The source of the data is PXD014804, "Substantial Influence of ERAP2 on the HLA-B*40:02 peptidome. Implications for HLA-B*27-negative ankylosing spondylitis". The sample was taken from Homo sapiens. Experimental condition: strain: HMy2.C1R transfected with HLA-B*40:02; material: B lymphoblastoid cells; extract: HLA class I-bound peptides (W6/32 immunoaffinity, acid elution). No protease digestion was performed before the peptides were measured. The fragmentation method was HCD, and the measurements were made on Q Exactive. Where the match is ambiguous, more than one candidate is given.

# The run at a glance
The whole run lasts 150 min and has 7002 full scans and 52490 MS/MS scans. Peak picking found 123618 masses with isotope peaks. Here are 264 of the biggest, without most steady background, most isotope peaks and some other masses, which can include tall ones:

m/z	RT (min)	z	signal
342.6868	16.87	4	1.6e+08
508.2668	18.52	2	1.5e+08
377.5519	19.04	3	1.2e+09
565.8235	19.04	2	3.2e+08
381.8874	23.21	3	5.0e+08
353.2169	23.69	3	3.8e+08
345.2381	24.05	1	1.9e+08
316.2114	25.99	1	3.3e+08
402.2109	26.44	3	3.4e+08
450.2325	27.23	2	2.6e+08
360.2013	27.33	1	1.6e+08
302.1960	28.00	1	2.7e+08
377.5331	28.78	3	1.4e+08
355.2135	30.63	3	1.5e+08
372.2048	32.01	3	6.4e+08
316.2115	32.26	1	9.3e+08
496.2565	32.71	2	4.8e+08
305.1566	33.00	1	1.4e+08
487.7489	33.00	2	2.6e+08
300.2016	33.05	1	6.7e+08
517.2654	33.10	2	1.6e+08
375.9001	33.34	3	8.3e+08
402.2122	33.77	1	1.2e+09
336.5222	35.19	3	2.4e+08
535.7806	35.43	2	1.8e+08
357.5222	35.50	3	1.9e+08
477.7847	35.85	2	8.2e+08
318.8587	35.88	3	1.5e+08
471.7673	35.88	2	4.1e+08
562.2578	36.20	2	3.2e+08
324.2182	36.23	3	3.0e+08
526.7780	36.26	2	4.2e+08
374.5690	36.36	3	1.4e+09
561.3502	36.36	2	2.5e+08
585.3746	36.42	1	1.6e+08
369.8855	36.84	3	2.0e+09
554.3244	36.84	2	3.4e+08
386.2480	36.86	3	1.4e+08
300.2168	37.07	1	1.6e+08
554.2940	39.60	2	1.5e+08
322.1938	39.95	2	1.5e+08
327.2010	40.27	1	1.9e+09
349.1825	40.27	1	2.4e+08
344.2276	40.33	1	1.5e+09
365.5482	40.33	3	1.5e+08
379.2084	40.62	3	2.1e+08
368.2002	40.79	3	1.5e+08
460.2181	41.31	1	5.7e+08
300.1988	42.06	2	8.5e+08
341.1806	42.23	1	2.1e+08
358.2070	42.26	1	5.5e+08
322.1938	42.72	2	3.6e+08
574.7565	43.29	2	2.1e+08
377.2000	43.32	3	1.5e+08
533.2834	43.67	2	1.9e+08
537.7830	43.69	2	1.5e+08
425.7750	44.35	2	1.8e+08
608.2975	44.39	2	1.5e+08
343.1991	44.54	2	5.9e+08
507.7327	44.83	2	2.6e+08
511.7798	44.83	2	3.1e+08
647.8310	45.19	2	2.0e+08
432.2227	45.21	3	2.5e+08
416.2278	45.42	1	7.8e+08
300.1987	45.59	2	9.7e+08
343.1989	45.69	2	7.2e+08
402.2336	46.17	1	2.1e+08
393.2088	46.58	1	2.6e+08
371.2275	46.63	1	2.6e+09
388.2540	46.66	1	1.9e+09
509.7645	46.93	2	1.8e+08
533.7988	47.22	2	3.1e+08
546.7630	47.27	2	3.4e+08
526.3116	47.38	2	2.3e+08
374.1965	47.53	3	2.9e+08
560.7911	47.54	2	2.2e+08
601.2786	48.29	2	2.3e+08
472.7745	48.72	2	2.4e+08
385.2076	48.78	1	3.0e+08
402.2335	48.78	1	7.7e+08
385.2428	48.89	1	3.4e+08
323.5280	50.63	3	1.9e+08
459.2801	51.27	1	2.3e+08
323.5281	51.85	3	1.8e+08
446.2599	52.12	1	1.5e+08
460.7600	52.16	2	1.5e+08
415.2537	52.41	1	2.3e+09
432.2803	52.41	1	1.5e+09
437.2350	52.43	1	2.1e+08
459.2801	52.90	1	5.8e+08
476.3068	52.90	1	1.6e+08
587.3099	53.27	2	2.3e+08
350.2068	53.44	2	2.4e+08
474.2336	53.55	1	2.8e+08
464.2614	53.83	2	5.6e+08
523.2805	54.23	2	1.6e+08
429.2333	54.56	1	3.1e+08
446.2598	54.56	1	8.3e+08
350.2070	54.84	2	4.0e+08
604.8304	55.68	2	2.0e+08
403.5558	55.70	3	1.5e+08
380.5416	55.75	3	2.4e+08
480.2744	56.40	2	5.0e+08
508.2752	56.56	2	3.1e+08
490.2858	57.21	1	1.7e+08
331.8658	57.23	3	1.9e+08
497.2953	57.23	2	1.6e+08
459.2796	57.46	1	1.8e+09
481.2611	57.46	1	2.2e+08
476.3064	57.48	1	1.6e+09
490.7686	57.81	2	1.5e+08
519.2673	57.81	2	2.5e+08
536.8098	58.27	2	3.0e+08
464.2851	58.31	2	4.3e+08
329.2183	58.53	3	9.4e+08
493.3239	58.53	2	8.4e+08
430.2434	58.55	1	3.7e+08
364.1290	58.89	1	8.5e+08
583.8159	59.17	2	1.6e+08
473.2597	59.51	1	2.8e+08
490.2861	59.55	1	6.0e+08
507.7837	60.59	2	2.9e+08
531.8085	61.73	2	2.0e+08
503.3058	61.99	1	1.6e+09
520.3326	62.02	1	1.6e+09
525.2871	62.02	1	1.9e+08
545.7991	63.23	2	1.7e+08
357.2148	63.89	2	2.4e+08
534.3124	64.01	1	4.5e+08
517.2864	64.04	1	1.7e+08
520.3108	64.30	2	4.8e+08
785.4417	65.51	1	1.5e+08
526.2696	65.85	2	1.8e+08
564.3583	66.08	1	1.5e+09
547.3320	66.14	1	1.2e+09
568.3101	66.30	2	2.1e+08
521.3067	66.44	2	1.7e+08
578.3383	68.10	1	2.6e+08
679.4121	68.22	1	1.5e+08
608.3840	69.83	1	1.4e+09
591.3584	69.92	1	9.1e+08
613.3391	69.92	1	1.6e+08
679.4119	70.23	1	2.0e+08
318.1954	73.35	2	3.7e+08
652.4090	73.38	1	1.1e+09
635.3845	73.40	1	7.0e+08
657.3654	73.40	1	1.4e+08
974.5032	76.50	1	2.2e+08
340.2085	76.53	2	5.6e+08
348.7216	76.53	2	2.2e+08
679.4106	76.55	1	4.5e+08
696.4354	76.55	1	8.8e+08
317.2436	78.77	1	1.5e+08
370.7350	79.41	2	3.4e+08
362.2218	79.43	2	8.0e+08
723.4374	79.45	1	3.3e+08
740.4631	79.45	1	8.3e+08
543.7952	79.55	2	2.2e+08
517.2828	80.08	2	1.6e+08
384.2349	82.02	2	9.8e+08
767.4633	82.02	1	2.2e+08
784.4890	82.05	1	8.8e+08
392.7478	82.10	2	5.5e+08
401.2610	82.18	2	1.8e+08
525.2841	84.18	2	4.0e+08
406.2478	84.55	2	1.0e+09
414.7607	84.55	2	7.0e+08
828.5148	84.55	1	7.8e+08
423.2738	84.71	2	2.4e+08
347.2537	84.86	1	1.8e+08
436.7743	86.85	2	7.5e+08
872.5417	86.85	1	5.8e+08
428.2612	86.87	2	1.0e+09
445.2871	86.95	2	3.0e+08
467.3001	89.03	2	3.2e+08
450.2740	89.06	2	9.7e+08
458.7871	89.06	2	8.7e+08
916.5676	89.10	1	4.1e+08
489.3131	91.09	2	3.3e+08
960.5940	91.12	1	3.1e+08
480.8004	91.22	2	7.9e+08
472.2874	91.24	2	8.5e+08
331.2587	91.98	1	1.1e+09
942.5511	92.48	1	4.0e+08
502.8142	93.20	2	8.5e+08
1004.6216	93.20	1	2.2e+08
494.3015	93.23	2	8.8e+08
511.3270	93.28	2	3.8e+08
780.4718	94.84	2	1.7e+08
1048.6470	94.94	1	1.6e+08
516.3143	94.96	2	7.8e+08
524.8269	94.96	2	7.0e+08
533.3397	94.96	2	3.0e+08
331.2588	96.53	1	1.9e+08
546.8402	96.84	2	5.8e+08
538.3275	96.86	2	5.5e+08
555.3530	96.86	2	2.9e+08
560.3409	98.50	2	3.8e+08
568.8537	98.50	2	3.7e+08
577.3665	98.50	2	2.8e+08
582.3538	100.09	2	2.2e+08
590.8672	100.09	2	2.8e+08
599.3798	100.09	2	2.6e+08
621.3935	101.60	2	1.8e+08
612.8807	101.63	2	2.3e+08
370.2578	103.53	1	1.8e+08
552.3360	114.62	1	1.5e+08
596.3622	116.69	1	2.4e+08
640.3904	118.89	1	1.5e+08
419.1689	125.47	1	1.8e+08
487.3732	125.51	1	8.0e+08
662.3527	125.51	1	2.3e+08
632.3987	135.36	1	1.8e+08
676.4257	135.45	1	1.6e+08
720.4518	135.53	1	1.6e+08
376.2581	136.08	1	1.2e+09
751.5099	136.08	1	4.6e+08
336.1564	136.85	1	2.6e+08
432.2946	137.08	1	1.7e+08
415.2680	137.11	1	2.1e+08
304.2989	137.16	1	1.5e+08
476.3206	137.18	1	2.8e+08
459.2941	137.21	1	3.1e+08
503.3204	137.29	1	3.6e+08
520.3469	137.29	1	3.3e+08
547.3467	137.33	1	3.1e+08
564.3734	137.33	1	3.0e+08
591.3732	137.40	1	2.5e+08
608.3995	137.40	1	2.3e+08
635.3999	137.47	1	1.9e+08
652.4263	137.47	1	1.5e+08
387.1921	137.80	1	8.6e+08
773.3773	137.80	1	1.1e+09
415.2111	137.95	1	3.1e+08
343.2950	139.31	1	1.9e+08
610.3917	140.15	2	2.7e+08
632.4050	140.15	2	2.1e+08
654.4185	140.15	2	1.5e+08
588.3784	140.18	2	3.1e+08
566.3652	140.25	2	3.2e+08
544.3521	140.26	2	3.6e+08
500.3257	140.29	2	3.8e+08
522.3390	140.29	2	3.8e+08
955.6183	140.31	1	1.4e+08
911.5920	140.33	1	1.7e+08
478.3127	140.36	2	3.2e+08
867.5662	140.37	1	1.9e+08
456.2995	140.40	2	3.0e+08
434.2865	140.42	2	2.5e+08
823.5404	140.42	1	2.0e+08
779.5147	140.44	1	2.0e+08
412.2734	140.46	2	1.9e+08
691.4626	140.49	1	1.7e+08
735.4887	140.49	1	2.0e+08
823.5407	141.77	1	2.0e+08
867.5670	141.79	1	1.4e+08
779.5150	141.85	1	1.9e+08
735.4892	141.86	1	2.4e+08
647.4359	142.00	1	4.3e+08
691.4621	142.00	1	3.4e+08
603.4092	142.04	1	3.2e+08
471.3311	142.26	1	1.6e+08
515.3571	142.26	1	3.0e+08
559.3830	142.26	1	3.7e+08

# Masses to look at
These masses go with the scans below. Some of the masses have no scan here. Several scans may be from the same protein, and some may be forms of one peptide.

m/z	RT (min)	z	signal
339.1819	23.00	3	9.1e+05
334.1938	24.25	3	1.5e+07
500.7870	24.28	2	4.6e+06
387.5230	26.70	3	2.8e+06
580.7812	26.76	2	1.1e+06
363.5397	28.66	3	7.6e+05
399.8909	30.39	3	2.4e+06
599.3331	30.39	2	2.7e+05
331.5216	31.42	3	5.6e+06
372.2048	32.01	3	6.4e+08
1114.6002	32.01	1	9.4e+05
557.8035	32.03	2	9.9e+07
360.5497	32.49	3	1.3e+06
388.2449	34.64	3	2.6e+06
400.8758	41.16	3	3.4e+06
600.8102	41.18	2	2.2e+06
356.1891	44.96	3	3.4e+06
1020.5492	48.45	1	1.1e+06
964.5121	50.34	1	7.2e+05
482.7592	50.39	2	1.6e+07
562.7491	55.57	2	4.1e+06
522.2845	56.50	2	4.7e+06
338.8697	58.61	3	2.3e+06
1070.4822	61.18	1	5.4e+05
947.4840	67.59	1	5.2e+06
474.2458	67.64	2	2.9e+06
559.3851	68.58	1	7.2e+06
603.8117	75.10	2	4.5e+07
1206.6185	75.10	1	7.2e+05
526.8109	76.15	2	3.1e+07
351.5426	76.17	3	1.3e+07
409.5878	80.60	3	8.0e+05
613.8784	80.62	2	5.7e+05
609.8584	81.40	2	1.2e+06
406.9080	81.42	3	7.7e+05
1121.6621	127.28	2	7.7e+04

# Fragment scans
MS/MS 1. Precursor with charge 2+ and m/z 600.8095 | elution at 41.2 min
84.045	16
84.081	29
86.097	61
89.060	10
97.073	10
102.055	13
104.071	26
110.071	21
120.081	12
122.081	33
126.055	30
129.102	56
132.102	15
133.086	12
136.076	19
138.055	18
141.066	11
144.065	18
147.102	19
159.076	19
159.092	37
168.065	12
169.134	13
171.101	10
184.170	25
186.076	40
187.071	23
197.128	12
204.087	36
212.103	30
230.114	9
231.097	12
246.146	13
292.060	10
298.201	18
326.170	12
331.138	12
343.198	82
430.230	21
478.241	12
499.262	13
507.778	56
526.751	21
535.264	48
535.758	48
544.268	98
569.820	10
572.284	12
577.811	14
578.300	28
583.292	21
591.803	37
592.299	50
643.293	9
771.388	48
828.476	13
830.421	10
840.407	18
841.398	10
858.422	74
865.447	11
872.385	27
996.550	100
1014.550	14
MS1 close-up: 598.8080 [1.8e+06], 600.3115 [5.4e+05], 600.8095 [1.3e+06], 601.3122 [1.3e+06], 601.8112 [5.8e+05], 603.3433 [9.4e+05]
Rank 1: GEWNRKSPNL
Estimated confidence: secure
Alternatives: none close
Protein: 26S proteasome non-ATPase regulatory subunit 8 (PSMD8, P48556)
Identified fragments: 343.198 [y3]; 858.422 [b7]; 86.097 [immonium L/I]; 507.778 [y8++]; 592.299 [p-NH3++]; 535.264 [b9++]; 771.388 [b6]; 159.092 [immonium W]; 591.803 [p-H2O++]; 212.103 [internal-PN]; 84.081 [immonium K-NH3]; 187.071 [b2]; 526.751 [b9-NH3++]; 430.230 [y4]; 159.076 [a2]; 840.407 [b7-H2O]; 84.045 [immonium E-H2O]; 132.102 [y1]; 1014.550 [y8]; 246.146 [y2]; 499.262 [y8-NH3++]; 102.055 [immonium E]; 828.476 [y7]; 326.170 [y3-NH3]; 478.241 [b8++]; 841.398 [b7-NH3]; 643.293 [b5]

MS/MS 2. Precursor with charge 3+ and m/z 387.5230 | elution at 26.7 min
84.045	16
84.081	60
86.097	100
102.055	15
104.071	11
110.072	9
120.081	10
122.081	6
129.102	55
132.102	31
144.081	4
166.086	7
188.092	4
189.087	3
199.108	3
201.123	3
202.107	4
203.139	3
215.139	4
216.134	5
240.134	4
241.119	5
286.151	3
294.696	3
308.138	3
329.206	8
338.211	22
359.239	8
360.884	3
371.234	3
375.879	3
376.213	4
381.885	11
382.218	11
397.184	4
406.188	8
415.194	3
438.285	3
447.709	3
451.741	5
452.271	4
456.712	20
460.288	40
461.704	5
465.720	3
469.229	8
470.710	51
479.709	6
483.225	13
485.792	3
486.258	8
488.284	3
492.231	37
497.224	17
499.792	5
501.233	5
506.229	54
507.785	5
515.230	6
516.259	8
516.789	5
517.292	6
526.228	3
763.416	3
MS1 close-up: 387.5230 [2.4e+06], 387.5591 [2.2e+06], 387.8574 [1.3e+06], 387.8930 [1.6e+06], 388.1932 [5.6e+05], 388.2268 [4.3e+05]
Rank 1: EEREEREAL
Estimated confidence: probable
Alternatives: none close
Protein: UBX domain-containing protein 1 (UBXN1, Q04323)
Identified fragments: 86.097 [immonium L/I]; 506.229 [b8-H2O++]; 470.710 [b7-H2O++]; 132.102 [y1]; 84.045 [immonium E-H2O]; 102.055 [a1]; 406.188 [b6-H2O++]; 516.259 [y8++]; 515.230 [b8++]; 451.741 [y7++]; 397.184 [b3-H2O]; 415.194 [b3]; 526.228 [b4-H2O]; 488.284 [y4]; 203.139 [y2]

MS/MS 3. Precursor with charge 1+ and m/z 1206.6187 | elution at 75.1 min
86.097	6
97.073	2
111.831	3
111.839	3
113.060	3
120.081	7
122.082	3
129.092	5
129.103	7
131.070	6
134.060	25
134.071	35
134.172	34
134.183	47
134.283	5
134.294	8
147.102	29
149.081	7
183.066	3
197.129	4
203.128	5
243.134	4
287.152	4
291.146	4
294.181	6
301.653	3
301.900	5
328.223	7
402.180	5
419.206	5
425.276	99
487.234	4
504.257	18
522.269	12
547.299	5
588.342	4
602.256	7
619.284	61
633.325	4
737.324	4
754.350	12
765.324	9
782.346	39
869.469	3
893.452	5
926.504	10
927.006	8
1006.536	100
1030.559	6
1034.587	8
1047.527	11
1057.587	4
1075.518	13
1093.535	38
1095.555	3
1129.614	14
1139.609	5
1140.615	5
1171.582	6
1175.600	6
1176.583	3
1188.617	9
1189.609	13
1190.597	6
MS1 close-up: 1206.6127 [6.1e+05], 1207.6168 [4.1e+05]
Rank 1: AEFRDYPPVL
Estimated confidence: secure
Alternatives: none close
Protein: Transcription elongation factor SPT6 (SUPT6H, Q7KZ85)
Identified fragments: 1006.536 [y8]; 425.276 [y4]; 619.284 [b5]; 782.346 [b6]; 504.257 [b4]; 1075.518 [b9]; 754.350 [a6]; 1047.527 [a9]; 765.324 [b6-NH3]; 328.223 [y3]; 120.081 [immonium F]; 602.256 [b5-NH3]; 86.097 [immonium L/I]; 294.181 [internal-PPV]; 419.206 [internal-FRD]; 588.342 [y5]; 197.129 [internal-PV]

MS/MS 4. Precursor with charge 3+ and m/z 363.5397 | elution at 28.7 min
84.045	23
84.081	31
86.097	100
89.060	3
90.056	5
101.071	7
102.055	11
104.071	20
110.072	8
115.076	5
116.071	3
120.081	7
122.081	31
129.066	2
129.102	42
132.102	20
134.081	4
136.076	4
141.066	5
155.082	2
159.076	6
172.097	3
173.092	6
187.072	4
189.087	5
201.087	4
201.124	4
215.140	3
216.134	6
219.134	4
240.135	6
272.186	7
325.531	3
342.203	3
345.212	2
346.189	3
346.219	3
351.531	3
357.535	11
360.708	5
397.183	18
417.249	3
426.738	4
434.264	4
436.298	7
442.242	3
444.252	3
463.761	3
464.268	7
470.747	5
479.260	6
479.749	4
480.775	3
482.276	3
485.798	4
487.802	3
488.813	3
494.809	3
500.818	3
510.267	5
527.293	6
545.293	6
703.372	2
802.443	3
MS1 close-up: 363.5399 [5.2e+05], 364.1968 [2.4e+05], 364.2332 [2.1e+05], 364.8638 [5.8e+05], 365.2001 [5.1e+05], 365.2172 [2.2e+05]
Rank 1: QERLQSKSL
Estimated confidence: secure
Alternatives: none close
Protein: Kinetochore-associated protein DSN1 homolog (DSN1, Q9H410)
Identified fragments: 86.097 [immonium L/I]; 84.081 [immonium K-NH3]; 84.045 [immonium E-H2O]; 132.102 [y1]; 397.183 [b3-NH3]; 357.535 [p-H2O+++]; 102.055 [immonium E]; 101.071 [a1]; 545.293 [y5-NH3]; 479.260 [b8++]; 527.293 [b4]; 510.267 [b4-NH3]; 470.747 [b8-NH3++]; 201.124 [y2-H2O]; 434.264 [y4]; 426.738 [b7-H2O++]; 219.134 [y2]; 480.775 [y8++]

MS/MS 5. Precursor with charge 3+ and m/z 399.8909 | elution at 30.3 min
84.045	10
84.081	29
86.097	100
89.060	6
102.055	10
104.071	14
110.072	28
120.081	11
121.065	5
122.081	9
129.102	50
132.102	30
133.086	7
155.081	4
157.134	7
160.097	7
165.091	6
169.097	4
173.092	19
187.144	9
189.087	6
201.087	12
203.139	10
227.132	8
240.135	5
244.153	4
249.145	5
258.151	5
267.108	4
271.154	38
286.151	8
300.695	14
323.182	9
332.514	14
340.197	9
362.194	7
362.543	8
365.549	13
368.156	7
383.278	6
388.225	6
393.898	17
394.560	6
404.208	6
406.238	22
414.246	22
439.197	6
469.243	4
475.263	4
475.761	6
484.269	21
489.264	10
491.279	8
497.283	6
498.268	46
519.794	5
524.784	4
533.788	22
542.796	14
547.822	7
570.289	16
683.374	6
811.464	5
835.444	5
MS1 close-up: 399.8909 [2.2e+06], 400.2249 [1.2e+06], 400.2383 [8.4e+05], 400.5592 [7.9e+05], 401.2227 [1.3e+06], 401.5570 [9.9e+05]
Rank 1: REKTLTEHAL
Estimated confidence: secure
Alternatives: none close
Protein: Zinc finger protein 324A (ZNF324, O75467)
Identified fragments: 86.097 [immonium L/I]; 498.268 [b8++]; 132.102 [y1]; 84.081 [immonium K-NH3]; 110.072 [immonium H]; 414.246 [b3]; 533.788 [b9++]; 570.289 [y5]; 489.264 [b8-H2O++]; 102.055 [immonium E]; 84.045 [immonium E-H2O]; 203.139 [y2]; 340.197 [y3]; 286.151 [b2]; 368.156 [internal-TEH]; 683.374 [y6]; 439.197 [internal-TEHA]; 497.283 [b4-H2O]; 258.151 [b4++]; 249.145 [b4-H2O++]; 524.784 [b9-H2O++]; 469.243 [y4]

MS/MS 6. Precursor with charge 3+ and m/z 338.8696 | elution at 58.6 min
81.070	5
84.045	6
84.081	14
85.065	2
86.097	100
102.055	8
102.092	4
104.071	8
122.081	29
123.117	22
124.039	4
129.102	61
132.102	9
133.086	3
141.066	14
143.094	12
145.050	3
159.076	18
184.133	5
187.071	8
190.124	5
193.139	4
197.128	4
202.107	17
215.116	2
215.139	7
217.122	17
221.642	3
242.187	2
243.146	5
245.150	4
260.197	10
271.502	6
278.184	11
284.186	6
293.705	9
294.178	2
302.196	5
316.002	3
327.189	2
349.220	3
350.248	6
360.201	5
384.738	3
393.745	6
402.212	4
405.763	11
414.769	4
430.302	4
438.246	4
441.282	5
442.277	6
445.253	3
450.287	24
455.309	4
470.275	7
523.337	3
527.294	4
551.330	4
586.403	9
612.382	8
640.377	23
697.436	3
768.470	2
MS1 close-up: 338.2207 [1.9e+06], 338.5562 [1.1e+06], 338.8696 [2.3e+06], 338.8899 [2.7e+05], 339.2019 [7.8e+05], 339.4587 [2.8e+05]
Rank 1: GEELGRLKL
Estimated confidence: secure
Alternatives: none close
Protein: 26S proteasome non-ATPase regulatory subunit 8 (PSMD8, P48556)
Identified fragments: 86.097 [immonium L/I]; 159.076 [a2]; 84.081 [immonium K-NH3]; 405.763 [y7-H2O++]; 260.197 [y2]; 293.705 [y5++]; 586.403 [y5]; 132.102 [y1]; 187.071 [b2]; 102.055 [immonium E]; 84.045 [immonium E-H2O]; 350.248 [y6++]; 455.309 [internal-GRLK]; 414.769 [y7++]; 242.187 [y2-H2O]

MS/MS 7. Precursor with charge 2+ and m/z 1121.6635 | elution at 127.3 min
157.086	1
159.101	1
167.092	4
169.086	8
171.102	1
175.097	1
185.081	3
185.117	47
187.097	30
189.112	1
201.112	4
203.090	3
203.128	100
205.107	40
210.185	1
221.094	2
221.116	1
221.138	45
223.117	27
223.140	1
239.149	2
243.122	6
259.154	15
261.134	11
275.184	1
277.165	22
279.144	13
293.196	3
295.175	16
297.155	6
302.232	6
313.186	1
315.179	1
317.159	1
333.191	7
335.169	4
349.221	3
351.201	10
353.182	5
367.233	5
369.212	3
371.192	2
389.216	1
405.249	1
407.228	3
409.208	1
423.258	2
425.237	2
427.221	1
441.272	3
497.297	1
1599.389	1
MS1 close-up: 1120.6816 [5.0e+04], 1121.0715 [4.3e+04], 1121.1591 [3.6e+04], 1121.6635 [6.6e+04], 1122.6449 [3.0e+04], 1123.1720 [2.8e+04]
Rank 1: not identified

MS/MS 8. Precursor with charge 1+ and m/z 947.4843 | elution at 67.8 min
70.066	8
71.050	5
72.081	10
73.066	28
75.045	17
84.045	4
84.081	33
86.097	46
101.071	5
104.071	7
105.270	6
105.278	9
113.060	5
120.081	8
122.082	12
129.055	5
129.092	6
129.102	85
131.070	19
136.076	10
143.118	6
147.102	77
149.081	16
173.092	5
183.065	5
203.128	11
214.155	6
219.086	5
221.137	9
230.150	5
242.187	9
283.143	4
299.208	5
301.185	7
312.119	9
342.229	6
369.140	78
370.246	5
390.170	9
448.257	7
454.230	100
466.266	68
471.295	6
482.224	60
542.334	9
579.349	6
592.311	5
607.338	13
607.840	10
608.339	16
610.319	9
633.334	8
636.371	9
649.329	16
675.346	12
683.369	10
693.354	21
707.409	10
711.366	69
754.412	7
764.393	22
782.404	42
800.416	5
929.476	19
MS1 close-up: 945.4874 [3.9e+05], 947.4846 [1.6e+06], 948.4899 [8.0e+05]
Rank 1: [Gln->pyro-Glu]-QEAGIKTAF
Estimated confidence: secure
Alternatives: none close
Protein: Bifunctional phosphoribosylaminoimidazole carboxylase/phosphoribosylaminoimidazole succinocarboxamide synthetase (PAICS, P22234)
Identified fragments: 454.230 [a5]; 369.140 [b4]; 711.366 [b7]; 466.266 [y4]; 482.224 [b5]; 86.097 [immonium L/I]; 782.404 [b8]; 84.081 [immonium K-NH3]; 764.393 [b8-H2O]; 693.354 [b7-H2O]; 929.476 [p-H2O]; 707.409 [y7]; 683.369 [a7]; 242.187 [internal-IK]; 312.119 [b3]; 636.371 [y6]; 610.319 [b6]; 120.081 [immonium F]; 448.257 [y4-H2O]; 301.185 [internal-KTA]; 754.412 [a8]; 579.349 [y5]; 101.071 [immonium Q]; 230.150 [internal-KT]; 173.092 [internal-TA]; 370.246 [internal-AGIK]; 299.208 [internal-GIK]; 592.311 [b6-H2O]; 84.045 [a1]

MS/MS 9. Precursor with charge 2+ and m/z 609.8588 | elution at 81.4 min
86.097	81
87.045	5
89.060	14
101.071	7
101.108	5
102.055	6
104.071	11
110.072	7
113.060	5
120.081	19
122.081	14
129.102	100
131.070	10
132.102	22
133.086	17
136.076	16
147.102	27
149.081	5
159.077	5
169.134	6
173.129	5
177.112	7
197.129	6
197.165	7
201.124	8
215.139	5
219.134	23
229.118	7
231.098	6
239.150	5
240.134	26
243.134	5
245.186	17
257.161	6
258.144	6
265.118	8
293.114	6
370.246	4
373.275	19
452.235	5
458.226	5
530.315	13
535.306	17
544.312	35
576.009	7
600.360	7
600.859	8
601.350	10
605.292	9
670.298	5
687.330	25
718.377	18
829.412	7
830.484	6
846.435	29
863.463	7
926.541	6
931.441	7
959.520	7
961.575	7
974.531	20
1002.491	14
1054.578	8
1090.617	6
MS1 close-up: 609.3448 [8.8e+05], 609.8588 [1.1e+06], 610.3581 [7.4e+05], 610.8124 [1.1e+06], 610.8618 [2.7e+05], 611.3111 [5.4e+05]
Rank 1: KEAEFLQKLL
Estimated confidence: secure
Alternatives: none close
Protein: Putative PIP5K1A and PSMD4-like protein (PIPSL, A2A3N6) (or a close relative)
Identified fragments: 86.097 [immonium L/I]; 544.312 [b9++]; 846.435 [b7]; 240.134 [b2-H2O]; 132.102 [y1]; 974.531 [b8]; 120.081 [immonium F]; 718.377 [b6]; 535.306 [b9-H2O++]; 245.186 [y2]; 601.350 [p-NH3++]; 605.292 [b5]; 600.859 [p-H2O++]; 829.412 [b7-NH3]; 961.575 [y8]; 101.071 [immonium Q]; 102.055 [immonium E]; 258.144 [b2]; 1090.617 [y9]; 257.161 [internal-QK]; 458.226 [b4]; 101.108 [a1]; 370.246 [internal-LQK]

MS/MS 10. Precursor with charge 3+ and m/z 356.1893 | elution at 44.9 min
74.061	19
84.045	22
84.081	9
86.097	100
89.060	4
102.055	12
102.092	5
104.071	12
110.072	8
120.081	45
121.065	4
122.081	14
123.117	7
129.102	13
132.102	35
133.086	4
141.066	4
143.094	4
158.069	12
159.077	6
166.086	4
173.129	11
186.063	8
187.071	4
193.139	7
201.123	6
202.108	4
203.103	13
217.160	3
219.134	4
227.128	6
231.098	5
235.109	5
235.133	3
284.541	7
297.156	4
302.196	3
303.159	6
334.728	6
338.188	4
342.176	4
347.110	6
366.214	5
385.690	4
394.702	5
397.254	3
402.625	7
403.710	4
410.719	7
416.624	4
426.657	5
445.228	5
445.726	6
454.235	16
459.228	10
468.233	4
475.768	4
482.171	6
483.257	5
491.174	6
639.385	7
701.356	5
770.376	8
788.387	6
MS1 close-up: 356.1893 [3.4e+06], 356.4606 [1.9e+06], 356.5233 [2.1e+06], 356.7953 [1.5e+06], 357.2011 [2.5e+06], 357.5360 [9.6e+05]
Rank 1: TERAKDFSL
Estimated confidence: secure
Alternatives: none close
Protein: Prohibitin-2 (PHB2, Q99623)
Identified fragments: 86.097 [immonium L/I]; 120.081 [immonium F]; 132.102 [y1]; 84.045 [immonium E-H2O]; 74.061 [a1]; 203.103 [a2]; 102.055 [immonium E]; 459.228 [b8-H2O++]; 84.081 [immonium K-NH3]; 201.123 [y2-H2O]; 701.356 [b6]; 231.098 [b2]; 483.257 [y8++]; 235.109 [internal-FS]; 468.233 [b8++]; 342.176 [b6-H2O++]; 219.134 [y2]

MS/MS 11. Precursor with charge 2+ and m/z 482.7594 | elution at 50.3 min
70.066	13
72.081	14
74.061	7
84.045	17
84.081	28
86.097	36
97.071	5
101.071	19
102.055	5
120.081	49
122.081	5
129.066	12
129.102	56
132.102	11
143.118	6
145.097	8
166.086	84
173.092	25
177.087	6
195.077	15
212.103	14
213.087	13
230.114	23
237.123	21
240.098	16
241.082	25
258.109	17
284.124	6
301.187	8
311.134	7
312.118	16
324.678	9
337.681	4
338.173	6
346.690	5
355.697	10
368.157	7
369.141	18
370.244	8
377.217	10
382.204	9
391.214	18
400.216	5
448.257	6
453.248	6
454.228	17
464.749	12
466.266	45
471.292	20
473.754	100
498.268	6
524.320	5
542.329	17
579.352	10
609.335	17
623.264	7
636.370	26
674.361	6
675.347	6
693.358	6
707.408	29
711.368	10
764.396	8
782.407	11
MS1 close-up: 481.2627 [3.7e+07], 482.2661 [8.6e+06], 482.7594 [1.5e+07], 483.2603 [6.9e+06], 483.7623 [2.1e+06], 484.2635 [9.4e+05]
Relative to scan 8, this peptide measures about 17.03 Da heavier. The peaks in common include that scan's y4, y5, y6 and y7.
Rank 1: QEAGIKTAF
Estimated confidence: secure
Alternatives: none close
Protein: Bifunctional phosphoribosylaminoimidazole carboxylase/phosphoribosylaminoimidazole succinocarboxamide synthetase (PAICS, P22234)
Identified fragments: 473.754 [p-H2O++]; 166.086 [y1]; 120.081 [immonium F]; 466.266 [y4]; 86.097 [immonium L/I]; 707.408 [y7]; 84.081 [immonium K-NH3]; 636.370 [y6]; 241.082 [b2-NH3]; 173.092 [internal-TA]; 230.114 [a2]; 237.123 [y2]; 101.071 [a1]; 391.214 [b8-H2O++]; 369.141 [b4-NH3]; 258.109 [b2]; 609.335 [b6-H2O]; 84.045 [immonium E-H2O]; 240.098 [b2-H2O]; 312.118 [b3-NH3]; 129.066 [internal-AG]; 782.407 [b8-NH3]; 355.697 [b7-H2O++]; 579.352 [y5]; 711.368 [b7-NH3]; 145.097 [internal-TA-CO]; 301.187 [internal-KTA]; 370.244 [internal-AGIK]; 368.157 [b4-H2O]; 311.134 [b3-H2O]; 74.061 [immonium T]; 338.173 [y3]; 448.257 [y4-H2O]; 400.216 [b8++]; 102.055 [immonium E]

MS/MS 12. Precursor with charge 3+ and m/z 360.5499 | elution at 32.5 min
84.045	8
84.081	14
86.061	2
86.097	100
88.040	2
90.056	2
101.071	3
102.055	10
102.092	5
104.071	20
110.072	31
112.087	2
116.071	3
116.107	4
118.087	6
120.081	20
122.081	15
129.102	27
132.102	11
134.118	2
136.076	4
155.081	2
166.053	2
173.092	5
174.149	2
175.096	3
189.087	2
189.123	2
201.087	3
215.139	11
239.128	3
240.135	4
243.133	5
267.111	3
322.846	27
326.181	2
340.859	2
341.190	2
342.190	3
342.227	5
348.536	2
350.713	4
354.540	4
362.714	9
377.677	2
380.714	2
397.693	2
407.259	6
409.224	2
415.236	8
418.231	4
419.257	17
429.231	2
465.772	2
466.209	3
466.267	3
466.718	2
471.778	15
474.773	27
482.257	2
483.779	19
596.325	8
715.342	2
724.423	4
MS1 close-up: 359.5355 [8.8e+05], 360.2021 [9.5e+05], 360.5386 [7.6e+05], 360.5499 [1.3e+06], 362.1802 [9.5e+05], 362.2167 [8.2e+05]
Rank 1: IELKNRHGL
Estimated confidence: secure
Alternatives: none close
Protein: Serine/arginine-rich splicing factor 9 (SRSF9, Q13242)
Identified fragments: 86.097 [immonium L/I]; 110.072 [immonium H]; 474.773 [b8++]; 483.779 [y8++]; 419.257 [y7++]; 84.081 [immonium K-NH3]; 215.139 [a2]; 132.102 [y1]; 102.055 [immonium E]; 362.714 [y6++]; 84.045 [immonium E-H2O]; 596.325 [y5]; 243.133 [b2]; 354.540 [p-H2O+++]; 724.423 [y6]; 465.772 [b8-H2O++]; 112.087 [immonium R-NH3]; 189.123 [y2]; 326.181 [y3]

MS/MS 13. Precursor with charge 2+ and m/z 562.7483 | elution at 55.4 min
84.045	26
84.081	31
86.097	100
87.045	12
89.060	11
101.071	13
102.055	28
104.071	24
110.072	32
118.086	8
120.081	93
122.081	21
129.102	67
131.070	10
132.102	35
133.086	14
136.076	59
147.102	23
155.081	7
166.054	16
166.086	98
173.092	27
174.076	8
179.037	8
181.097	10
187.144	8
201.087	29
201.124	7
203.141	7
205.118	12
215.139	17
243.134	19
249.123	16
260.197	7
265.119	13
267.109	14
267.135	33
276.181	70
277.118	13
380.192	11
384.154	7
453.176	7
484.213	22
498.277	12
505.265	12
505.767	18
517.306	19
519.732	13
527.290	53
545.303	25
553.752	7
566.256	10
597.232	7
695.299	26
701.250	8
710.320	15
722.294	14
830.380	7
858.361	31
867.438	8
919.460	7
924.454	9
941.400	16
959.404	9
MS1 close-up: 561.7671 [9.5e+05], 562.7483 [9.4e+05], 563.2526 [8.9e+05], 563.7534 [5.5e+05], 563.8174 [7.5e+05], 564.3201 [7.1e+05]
Rank 1: LEHGEEYTF
Estimated confidence: secure
Alternatives: none close
Protein: Oxysterol-binding protein-related protein 11 (OSBPL11, Q9BXB4)
Identified fragments: 86.097 [immonium L/I]; 166.086 [y1]; 120.081 [immonium F]; 136.076 [immonium Y]; 267.135 [y2]; 110.072 [immonium H]; 858.361 [b7]; 102.055 [immonium E]; 695.299 [b6]; 84.045 [immonium E-H2O]; 243.134 [b2]; 215.139 [a2]; 941.400 [b8-H2O]; 249.123 [y2-H2O]; 267.109 [internal-EH]; 265.119 [internal-YT]; 380.192 [b3]; 566.256 [b5]; 959.404 [b8]; 453.176 [internal-EHGE]

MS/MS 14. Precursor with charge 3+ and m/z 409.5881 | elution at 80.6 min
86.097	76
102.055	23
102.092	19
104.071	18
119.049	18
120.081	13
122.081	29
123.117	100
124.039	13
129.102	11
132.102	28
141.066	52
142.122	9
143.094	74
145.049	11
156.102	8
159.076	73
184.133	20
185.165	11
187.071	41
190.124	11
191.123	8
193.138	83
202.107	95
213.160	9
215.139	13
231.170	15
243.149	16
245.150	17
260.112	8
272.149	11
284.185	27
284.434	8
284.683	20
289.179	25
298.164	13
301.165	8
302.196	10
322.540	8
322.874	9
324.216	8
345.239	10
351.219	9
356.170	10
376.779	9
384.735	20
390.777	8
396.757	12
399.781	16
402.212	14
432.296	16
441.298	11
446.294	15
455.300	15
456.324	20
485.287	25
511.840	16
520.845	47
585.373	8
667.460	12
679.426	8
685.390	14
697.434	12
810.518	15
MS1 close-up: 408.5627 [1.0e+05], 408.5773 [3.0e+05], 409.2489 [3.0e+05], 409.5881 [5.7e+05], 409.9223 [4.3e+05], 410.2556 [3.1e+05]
Against scan 6, this peptide measures about 212.16 Da heavier. Recurring here: that scan's b2 and y1. Shifted by that mass, divided by the ion's charge: that scan's y5++ to 399.781 (y7++ here), y6++ to 456.324 (y8++ here), y7++ to 520.845 (y9++ here).
Rank 1: GEELGRLKLVL
Estimated confidence: secure
Alternatives: none close
Protein: 26S proteasome non-ATPase regulatory subunit 8 (PSMD8, P48556)
Identified fragments: 86.097 [immonium L/I]; 159.076 [a2]; 520.845 [y9++]; 187.071 [b2]; 132.102 [y1]; 102.055 [immonium E]; 456.324 [y8++]; 511.840 [y9-H2O++]; 399.781 [y7++]; 231.170 [y2]; 213.160 [y2-H2O]

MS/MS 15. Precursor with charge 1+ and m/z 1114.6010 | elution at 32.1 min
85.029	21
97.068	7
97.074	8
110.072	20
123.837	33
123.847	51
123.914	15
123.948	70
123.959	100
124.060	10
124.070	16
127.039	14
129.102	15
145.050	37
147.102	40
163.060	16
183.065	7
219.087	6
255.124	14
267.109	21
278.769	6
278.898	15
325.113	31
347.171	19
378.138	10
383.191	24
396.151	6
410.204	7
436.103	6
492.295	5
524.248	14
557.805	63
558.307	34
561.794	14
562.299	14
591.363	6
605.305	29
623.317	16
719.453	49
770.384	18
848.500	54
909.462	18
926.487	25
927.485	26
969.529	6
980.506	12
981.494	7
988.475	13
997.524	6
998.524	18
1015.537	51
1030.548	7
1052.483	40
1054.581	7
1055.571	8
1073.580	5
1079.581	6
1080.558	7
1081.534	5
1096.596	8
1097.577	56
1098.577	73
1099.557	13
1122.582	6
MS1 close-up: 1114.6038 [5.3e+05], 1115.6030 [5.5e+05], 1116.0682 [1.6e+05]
Rank 1: HEEKVFRAV
Estimated confidence: secure
Alternatives: none close
Protein: Coatomer subunit delta (ARCN1, P48444)
Identified fragments: 1098.577 [p-NH3 13C]; 1097.577 [p-NH3]; 848.500 [y7]; 719.453 [y6]; 605.305 [b5-H2O]; 927.485 [b7 13C]; 926.487 [b7]; 267.109 [b2]; 110.072 [immonium H]; 909.462 [b7-NH3]; 770.384 [b6]; 623.317 [b5]; 524.248 [b4]; 980.506 [b8-NH3]; 1096.596 [p-H2O]; 396.151 [b3]; 997.524 [b8]; 969.529 [a8]; 591.363 [y5]; 492.295 [y4]

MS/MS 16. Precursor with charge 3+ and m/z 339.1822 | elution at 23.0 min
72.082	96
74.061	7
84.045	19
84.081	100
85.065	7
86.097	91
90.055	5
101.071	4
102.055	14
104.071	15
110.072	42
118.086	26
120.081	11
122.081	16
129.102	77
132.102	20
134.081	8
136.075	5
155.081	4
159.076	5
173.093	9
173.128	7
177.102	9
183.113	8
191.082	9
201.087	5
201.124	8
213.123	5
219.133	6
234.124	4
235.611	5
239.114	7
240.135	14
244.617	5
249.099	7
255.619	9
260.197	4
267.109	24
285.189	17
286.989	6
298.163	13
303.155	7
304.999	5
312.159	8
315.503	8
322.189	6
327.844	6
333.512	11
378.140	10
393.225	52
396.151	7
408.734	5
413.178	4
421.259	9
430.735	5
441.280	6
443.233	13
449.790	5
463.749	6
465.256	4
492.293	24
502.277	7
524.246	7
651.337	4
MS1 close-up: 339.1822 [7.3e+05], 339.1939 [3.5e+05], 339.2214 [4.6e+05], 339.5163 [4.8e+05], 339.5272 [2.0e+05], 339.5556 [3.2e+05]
Compared with scan 15, the neutral mass is about 99.07 Da lighter. The peaks in common include that scan's b2, b3 and b4. Shifted by that mass: scan 15's y4 to 393.225 (y3 here), y5 to 492.293 (y4 here).
Rank 1: HEEKVFRA
Estimated confidence: secure
Alternatives: none close
Protein: Coatomer subunit delta (ARCN1, P48444)
Identified fragments: 84.081 [immonium K-NH3]; 72.082 [immonium V]; 393.225 [y3]; 110.072 [immonium H]; 492.293 [y4]; 267.109 [b2]; 84.045 [immonium E-H2O]; 102.055 [immonium E]; 120.081 [immonium F]; 378.140 [b3-H2O]; 312.159 [b5++]; 524.246 [b4]; 239.114 [a2]; 396.151 [b3]; 303.155 [b5-H2O++]; 249.099 [b2-H2O]; 463.749 [b7++]; 90.055 [y1]; 430.735 [y7-H2O++]

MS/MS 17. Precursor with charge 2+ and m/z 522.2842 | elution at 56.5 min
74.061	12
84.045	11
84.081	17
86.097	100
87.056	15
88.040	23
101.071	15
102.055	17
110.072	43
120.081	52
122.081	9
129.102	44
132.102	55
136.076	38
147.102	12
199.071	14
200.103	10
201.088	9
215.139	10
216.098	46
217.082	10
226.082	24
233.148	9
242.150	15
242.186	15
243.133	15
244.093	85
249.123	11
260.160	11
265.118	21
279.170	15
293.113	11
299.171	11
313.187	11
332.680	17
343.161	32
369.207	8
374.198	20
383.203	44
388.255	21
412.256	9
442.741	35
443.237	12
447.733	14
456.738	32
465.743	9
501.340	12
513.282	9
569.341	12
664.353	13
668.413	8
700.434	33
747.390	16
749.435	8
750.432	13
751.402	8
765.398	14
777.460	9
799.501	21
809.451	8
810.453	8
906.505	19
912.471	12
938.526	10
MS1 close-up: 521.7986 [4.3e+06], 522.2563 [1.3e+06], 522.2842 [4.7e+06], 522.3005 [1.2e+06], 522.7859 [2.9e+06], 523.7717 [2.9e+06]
Rank 1: HERLQTFL
Estimated confidence: secure
Alternatives: none close
Protein: Histone acetyltransferase type B catalytic subunit (HAT1, O14929)
Identified fragments: 86.097 [immonium L/I]; 132.102 [y1]; 120.081 [immonium F]; 383.203 [b6++]; 110.072 [immonium H]; 456.738 [b7++]; 374.198 [b6-H2O++]; 906.505 [y7]; 332.680 [b5++]; 102.055 [immonium E]; 747.390 [b6-H2O]; 279.170 [y2]; 101.071 [immonium Q]; 765.398 [b6]; 447.733 [b7-H2O++]; 664.353 [b5]; 912.471 [b7]; 74.061 [immonium T]; 84.045 [immonium E-H2O]; 777.460 [y6]; 513.282 [p-H2O++]
Likely also present: NEVAQLKQL/2 at m/z 521.80, with 244.093 [b2]; 260.160 [y2]; 343.161 [b3]; 388.255 [y3]; 501.340 [y4]; 700.434 [y6]; 799.501 [y7]

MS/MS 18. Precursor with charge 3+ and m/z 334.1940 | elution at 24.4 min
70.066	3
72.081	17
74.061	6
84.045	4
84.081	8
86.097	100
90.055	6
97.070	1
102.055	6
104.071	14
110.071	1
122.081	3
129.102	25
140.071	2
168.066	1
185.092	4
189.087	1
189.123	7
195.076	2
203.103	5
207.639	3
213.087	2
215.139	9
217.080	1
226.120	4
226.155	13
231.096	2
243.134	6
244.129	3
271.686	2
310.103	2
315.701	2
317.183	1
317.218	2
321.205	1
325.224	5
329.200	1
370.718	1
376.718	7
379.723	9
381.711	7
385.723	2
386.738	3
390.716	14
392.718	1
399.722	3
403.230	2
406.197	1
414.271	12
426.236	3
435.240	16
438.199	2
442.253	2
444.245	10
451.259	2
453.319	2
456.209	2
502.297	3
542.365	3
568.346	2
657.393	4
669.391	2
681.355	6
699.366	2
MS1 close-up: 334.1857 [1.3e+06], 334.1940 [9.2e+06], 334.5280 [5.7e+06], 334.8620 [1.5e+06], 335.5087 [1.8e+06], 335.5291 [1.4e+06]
Rank 1: IETDKPKVA
Estimated confidence: secure
Alternatives: none close
Protein: Coatomer subunit delta (ARCN1, P48444)
Identified fragments: 86.097 [immonium L/I]; 72.081 [immonium V]; 435.240 [y8-H2O++]; 226.155 [internal-KP]; 414.271 [y4]; 444.245 [y8++]; 215.139 [a2]; 379.723 [y7++]; 84.081 [immonium K-NH3]; 189.123 [y2]; 102.055 [immonium E]; 90.055 [y1]; 243.134 [b2]; 74.061 [immonium T]; 325.224 [internal-PKV]; 203.103 [internal-ET-CO]; 84.045 [immonium E-H2O]; 657.393 [y6]; 244.129 [internal-DK]; 207.639 [y4++]; 70.066 [immonium P]; 542.365 [y5]; 231.096 [internal-ET]; 213.087 [internal-ET-H2O]; 271.686 [y5++]; 453.319 [internal-KPKV]; 317.218 [y3]; 370.718 [y7-H2O++]; 329.200 [y6++]; 189.087 [internal-TD-CO]; 217.080 [internal-TD]

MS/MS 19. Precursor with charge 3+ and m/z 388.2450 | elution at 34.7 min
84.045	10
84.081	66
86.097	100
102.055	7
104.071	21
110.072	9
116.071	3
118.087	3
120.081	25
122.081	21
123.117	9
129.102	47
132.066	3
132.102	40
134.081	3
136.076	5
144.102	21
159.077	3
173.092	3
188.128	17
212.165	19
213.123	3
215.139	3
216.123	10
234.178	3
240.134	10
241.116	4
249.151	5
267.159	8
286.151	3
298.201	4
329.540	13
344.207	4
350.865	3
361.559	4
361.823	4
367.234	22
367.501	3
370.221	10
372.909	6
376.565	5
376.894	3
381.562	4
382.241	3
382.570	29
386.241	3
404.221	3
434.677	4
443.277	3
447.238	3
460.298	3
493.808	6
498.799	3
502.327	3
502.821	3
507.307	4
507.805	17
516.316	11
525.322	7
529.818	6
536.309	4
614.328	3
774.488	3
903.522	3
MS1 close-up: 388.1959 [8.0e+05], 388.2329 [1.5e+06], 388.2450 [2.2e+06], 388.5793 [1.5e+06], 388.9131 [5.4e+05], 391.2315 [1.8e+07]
Rank 1: KEKKIKEFL
Estimated confidence: probable
Alternatives: none close
Protein: Cholesterol transporter ABCA5 (ABCA5, Q8WWZ7)
Identified fragments: 86.097 [immonium L/I]; 84.081 [immonium K-NH3]; 132.102 [y1]; 382.570 [p-NH3+++]; 120.081 [immonium F]; 507.805 [b8-NH3++]; 516.316 [b8++]; 240.134 [b2-H2O]; 84.045 [immonium E-H2O]; 102.055 [immonium E]; 536.309 [y4]; 241.116 [b2-NH3]; 507.307 [b8-H2O++]; 382.241 [p-H2O+++]; 386.241 [b3]

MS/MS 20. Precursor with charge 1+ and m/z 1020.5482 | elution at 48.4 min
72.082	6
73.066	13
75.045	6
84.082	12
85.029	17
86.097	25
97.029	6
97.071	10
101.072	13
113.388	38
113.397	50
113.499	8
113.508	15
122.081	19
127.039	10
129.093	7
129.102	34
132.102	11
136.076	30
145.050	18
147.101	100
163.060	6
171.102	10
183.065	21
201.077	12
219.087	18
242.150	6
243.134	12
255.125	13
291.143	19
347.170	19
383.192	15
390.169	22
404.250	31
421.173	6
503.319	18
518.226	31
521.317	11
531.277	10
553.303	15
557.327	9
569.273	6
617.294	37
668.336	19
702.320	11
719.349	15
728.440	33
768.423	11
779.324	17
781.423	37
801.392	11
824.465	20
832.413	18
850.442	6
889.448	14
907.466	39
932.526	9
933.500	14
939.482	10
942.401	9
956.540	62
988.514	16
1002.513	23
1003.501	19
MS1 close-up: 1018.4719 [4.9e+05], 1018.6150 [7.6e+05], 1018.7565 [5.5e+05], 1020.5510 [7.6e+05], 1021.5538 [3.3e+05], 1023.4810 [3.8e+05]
Rank 1: YEQAARVAI
Estimated confidence: probable
Alternatives: none close
Protein: T-complex protein 1 subunit epsilon (CCT5, P48643)
Identified fragments: 728.440 [y7]; 136.076 [immonium Y]; 86.097 [immonium L/I]; 719.349 [b6]; 889.448 [b8]; 101.072 [immonium Q]; 801.392 [b7-NH3]; 702.320 [b6-NH3]; 132.102 [y1]; 421.173 [b3]; 72.082 [immonium V]

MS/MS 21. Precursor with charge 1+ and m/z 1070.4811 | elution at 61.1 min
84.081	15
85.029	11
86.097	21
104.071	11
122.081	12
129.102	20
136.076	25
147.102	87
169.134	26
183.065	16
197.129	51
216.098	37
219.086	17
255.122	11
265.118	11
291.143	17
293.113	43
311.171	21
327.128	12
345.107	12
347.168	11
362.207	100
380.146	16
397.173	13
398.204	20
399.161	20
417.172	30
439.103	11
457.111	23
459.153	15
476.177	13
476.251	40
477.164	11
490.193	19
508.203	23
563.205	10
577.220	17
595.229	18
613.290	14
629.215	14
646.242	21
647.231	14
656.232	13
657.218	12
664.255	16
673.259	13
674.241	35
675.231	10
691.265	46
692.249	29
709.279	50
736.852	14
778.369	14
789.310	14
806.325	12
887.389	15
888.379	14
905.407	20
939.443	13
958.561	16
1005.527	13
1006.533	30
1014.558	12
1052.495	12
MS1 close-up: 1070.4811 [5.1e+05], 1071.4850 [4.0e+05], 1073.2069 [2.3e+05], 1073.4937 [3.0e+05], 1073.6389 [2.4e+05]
Rank 1: YESQSNPVF
Estimated confidence: secure
Alternatives: none close
Protein: Chloride channel CLIC-like protein 1 (CLCC1, Q96S66)
Identified fragments: 362.207 [y3]; 709.279 [b6]; 691.265 [b6-H2O]; 293.113 [b2]; 476.251 [y4]; 417.172 [internal-SQSN]; 692.249 [b6-NH3]; 136.076 [immonium Y]; 508.203 [b4]; 311.171 [internal-NPV]; 905.407 [b8]; 398.204 [internal-SNPV]; 490.193 [b4-H2O]; 595.229 [b5]; 577.220 [b5-H2O]; 380.146 [b3]; 887.389 [b8-H2O]; 778.369 [y7]; 888.379 [b8-NH3]; 789.310 [b7-NH3]; 806.325 [b7]; 265.118 [a2]

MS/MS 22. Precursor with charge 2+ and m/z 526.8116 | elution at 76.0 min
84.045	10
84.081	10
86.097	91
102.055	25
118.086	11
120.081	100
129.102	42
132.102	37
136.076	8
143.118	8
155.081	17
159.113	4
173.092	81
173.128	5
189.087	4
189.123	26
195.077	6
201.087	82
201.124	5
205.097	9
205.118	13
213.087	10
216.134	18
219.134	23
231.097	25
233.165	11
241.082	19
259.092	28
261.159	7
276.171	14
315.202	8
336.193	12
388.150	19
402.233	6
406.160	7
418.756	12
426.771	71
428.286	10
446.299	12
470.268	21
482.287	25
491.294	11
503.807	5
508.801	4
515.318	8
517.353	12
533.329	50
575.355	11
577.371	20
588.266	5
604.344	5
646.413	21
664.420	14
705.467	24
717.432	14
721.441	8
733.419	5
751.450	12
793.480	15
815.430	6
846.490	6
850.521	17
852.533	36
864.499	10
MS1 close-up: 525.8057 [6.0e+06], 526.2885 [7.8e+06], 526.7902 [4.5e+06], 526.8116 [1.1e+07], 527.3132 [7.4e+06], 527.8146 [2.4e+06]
Rank 1: AEFKKIFGL
Estimated confidence: secure
Alternatives: none close
Protein: Ligand-dependent nuclear receptor-interacting factor 1 (LRIF1, Q5T3J3)
Identified fragments: 120.081 [immonium F]; 86.097 [immonium L/I]; 201.087 [b2]; 173.092 [a2]; 426.771 [y7++]; 132.102 [y1]; 852.533 [y7]; 189.123 [y2]; 482.287 [y8-H2O++]; 102.055 [immonium E]; 705.467 [y6]; 577.371 [y5]; 276.171 [internal-FK]; 717.432 [b6]; 336.193 [y3]; 517.353 [internal-FKKI]; 491.294 [y8++]; 233.165 [internal-IF-CO]; 84.045 [immonium E-H2O]; 84.081 [immonium K-NH3]; 864.499 [b7]; 205.097 [internal-FG]; 261.159 [internal-IF]; 846.490 [b7-H2O]; 604.344 [b5]

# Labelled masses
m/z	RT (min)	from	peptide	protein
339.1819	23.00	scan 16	HEEKVFRA	ARCN1
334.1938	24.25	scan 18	IETDKPKVA	ARCN1
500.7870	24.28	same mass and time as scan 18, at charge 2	IETDKPKVA	ARCN1
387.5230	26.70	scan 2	EEREEREAL	UBXN1
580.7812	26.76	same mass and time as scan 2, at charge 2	EEREEREAL	UBXN1
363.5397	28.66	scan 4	QERLQSKSL	DSN1
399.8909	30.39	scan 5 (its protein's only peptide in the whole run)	REKTLTEHAL	ZNF324 (rests on one peptide)
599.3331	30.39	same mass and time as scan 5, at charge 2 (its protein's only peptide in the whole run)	REKTLTEHAL	ZNF324 (rests on one peptide)
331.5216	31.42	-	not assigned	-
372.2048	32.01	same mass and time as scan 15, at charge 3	HEEKVFRAV	ARCN1
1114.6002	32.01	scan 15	HEEKVFRAV	ARCN1
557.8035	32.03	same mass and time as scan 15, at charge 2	HEEKVFRAV	ARCN1
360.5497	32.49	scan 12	IELKNRHGL	SRSF9
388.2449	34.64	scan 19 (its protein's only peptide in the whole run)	KEKKIKEFL	ABCA5 (rests on one peptide)
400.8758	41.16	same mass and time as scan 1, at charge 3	GEWNRKSPNL	PSMD8
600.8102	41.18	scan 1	GEWNRKSPNL	PSMD8
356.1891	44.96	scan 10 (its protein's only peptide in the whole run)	TERAKDFSL	PHB2 (rests on one peptide)
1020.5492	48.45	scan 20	YEQAARVAI	CCT5
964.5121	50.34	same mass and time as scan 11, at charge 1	QEAGIKTAF	PAICS
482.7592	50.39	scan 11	QEAGIKTAF	PAICS
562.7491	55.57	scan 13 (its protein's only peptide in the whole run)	LEHGEEYTF	OSBPL11 (rests on one peptide)
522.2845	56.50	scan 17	HERLQTFL	HAT1
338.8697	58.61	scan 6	GEELGRLKL	PSMD8
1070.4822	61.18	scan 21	YESQSNPVF	CLCC1
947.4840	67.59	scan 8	[Gln->pyro-Glu]-QEAGIKTAF	PAICS
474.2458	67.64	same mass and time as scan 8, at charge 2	[Gln->pyro-Glu]-QEAGIKTAF	PAICS
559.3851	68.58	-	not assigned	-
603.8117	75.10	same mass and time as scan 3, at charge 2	AEFRDYPPVL	SUPT6H
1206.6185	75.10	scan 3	AEFRDYPPVL	SUPT6H
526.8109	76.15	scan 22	AEFKKIFGL	LRIF1
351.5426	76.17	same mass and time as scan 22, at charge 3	AEFKKIFGL	LRIF1
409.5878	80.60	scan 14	GEELGRLKLVL	PSMD8
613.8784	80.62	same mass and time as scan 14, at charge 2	GEELGRLKLVL	PSMD8
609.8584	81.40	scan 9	KEAEFLQKLL	PIPSL (or a close relative)
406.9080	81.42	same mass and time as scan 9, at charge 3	KEAEFLQKLL	PIPSL (or a close relative)
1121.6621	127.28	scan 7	not assigned	-

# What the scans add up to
- Scans 1, 6 and 14: 3 peptides of 26S proteasome non-ATPase regulatory subunit 8 (PSMD8, P48556). These scans cover residues 100-109 and 113-123 of its 350 residues.
- Scans 15, 16 and 18: 3 peptides of Coatomer subunit delta (ARCN1, P48444). These scans cover residues 139-147 and 205-213 of its 511 residues.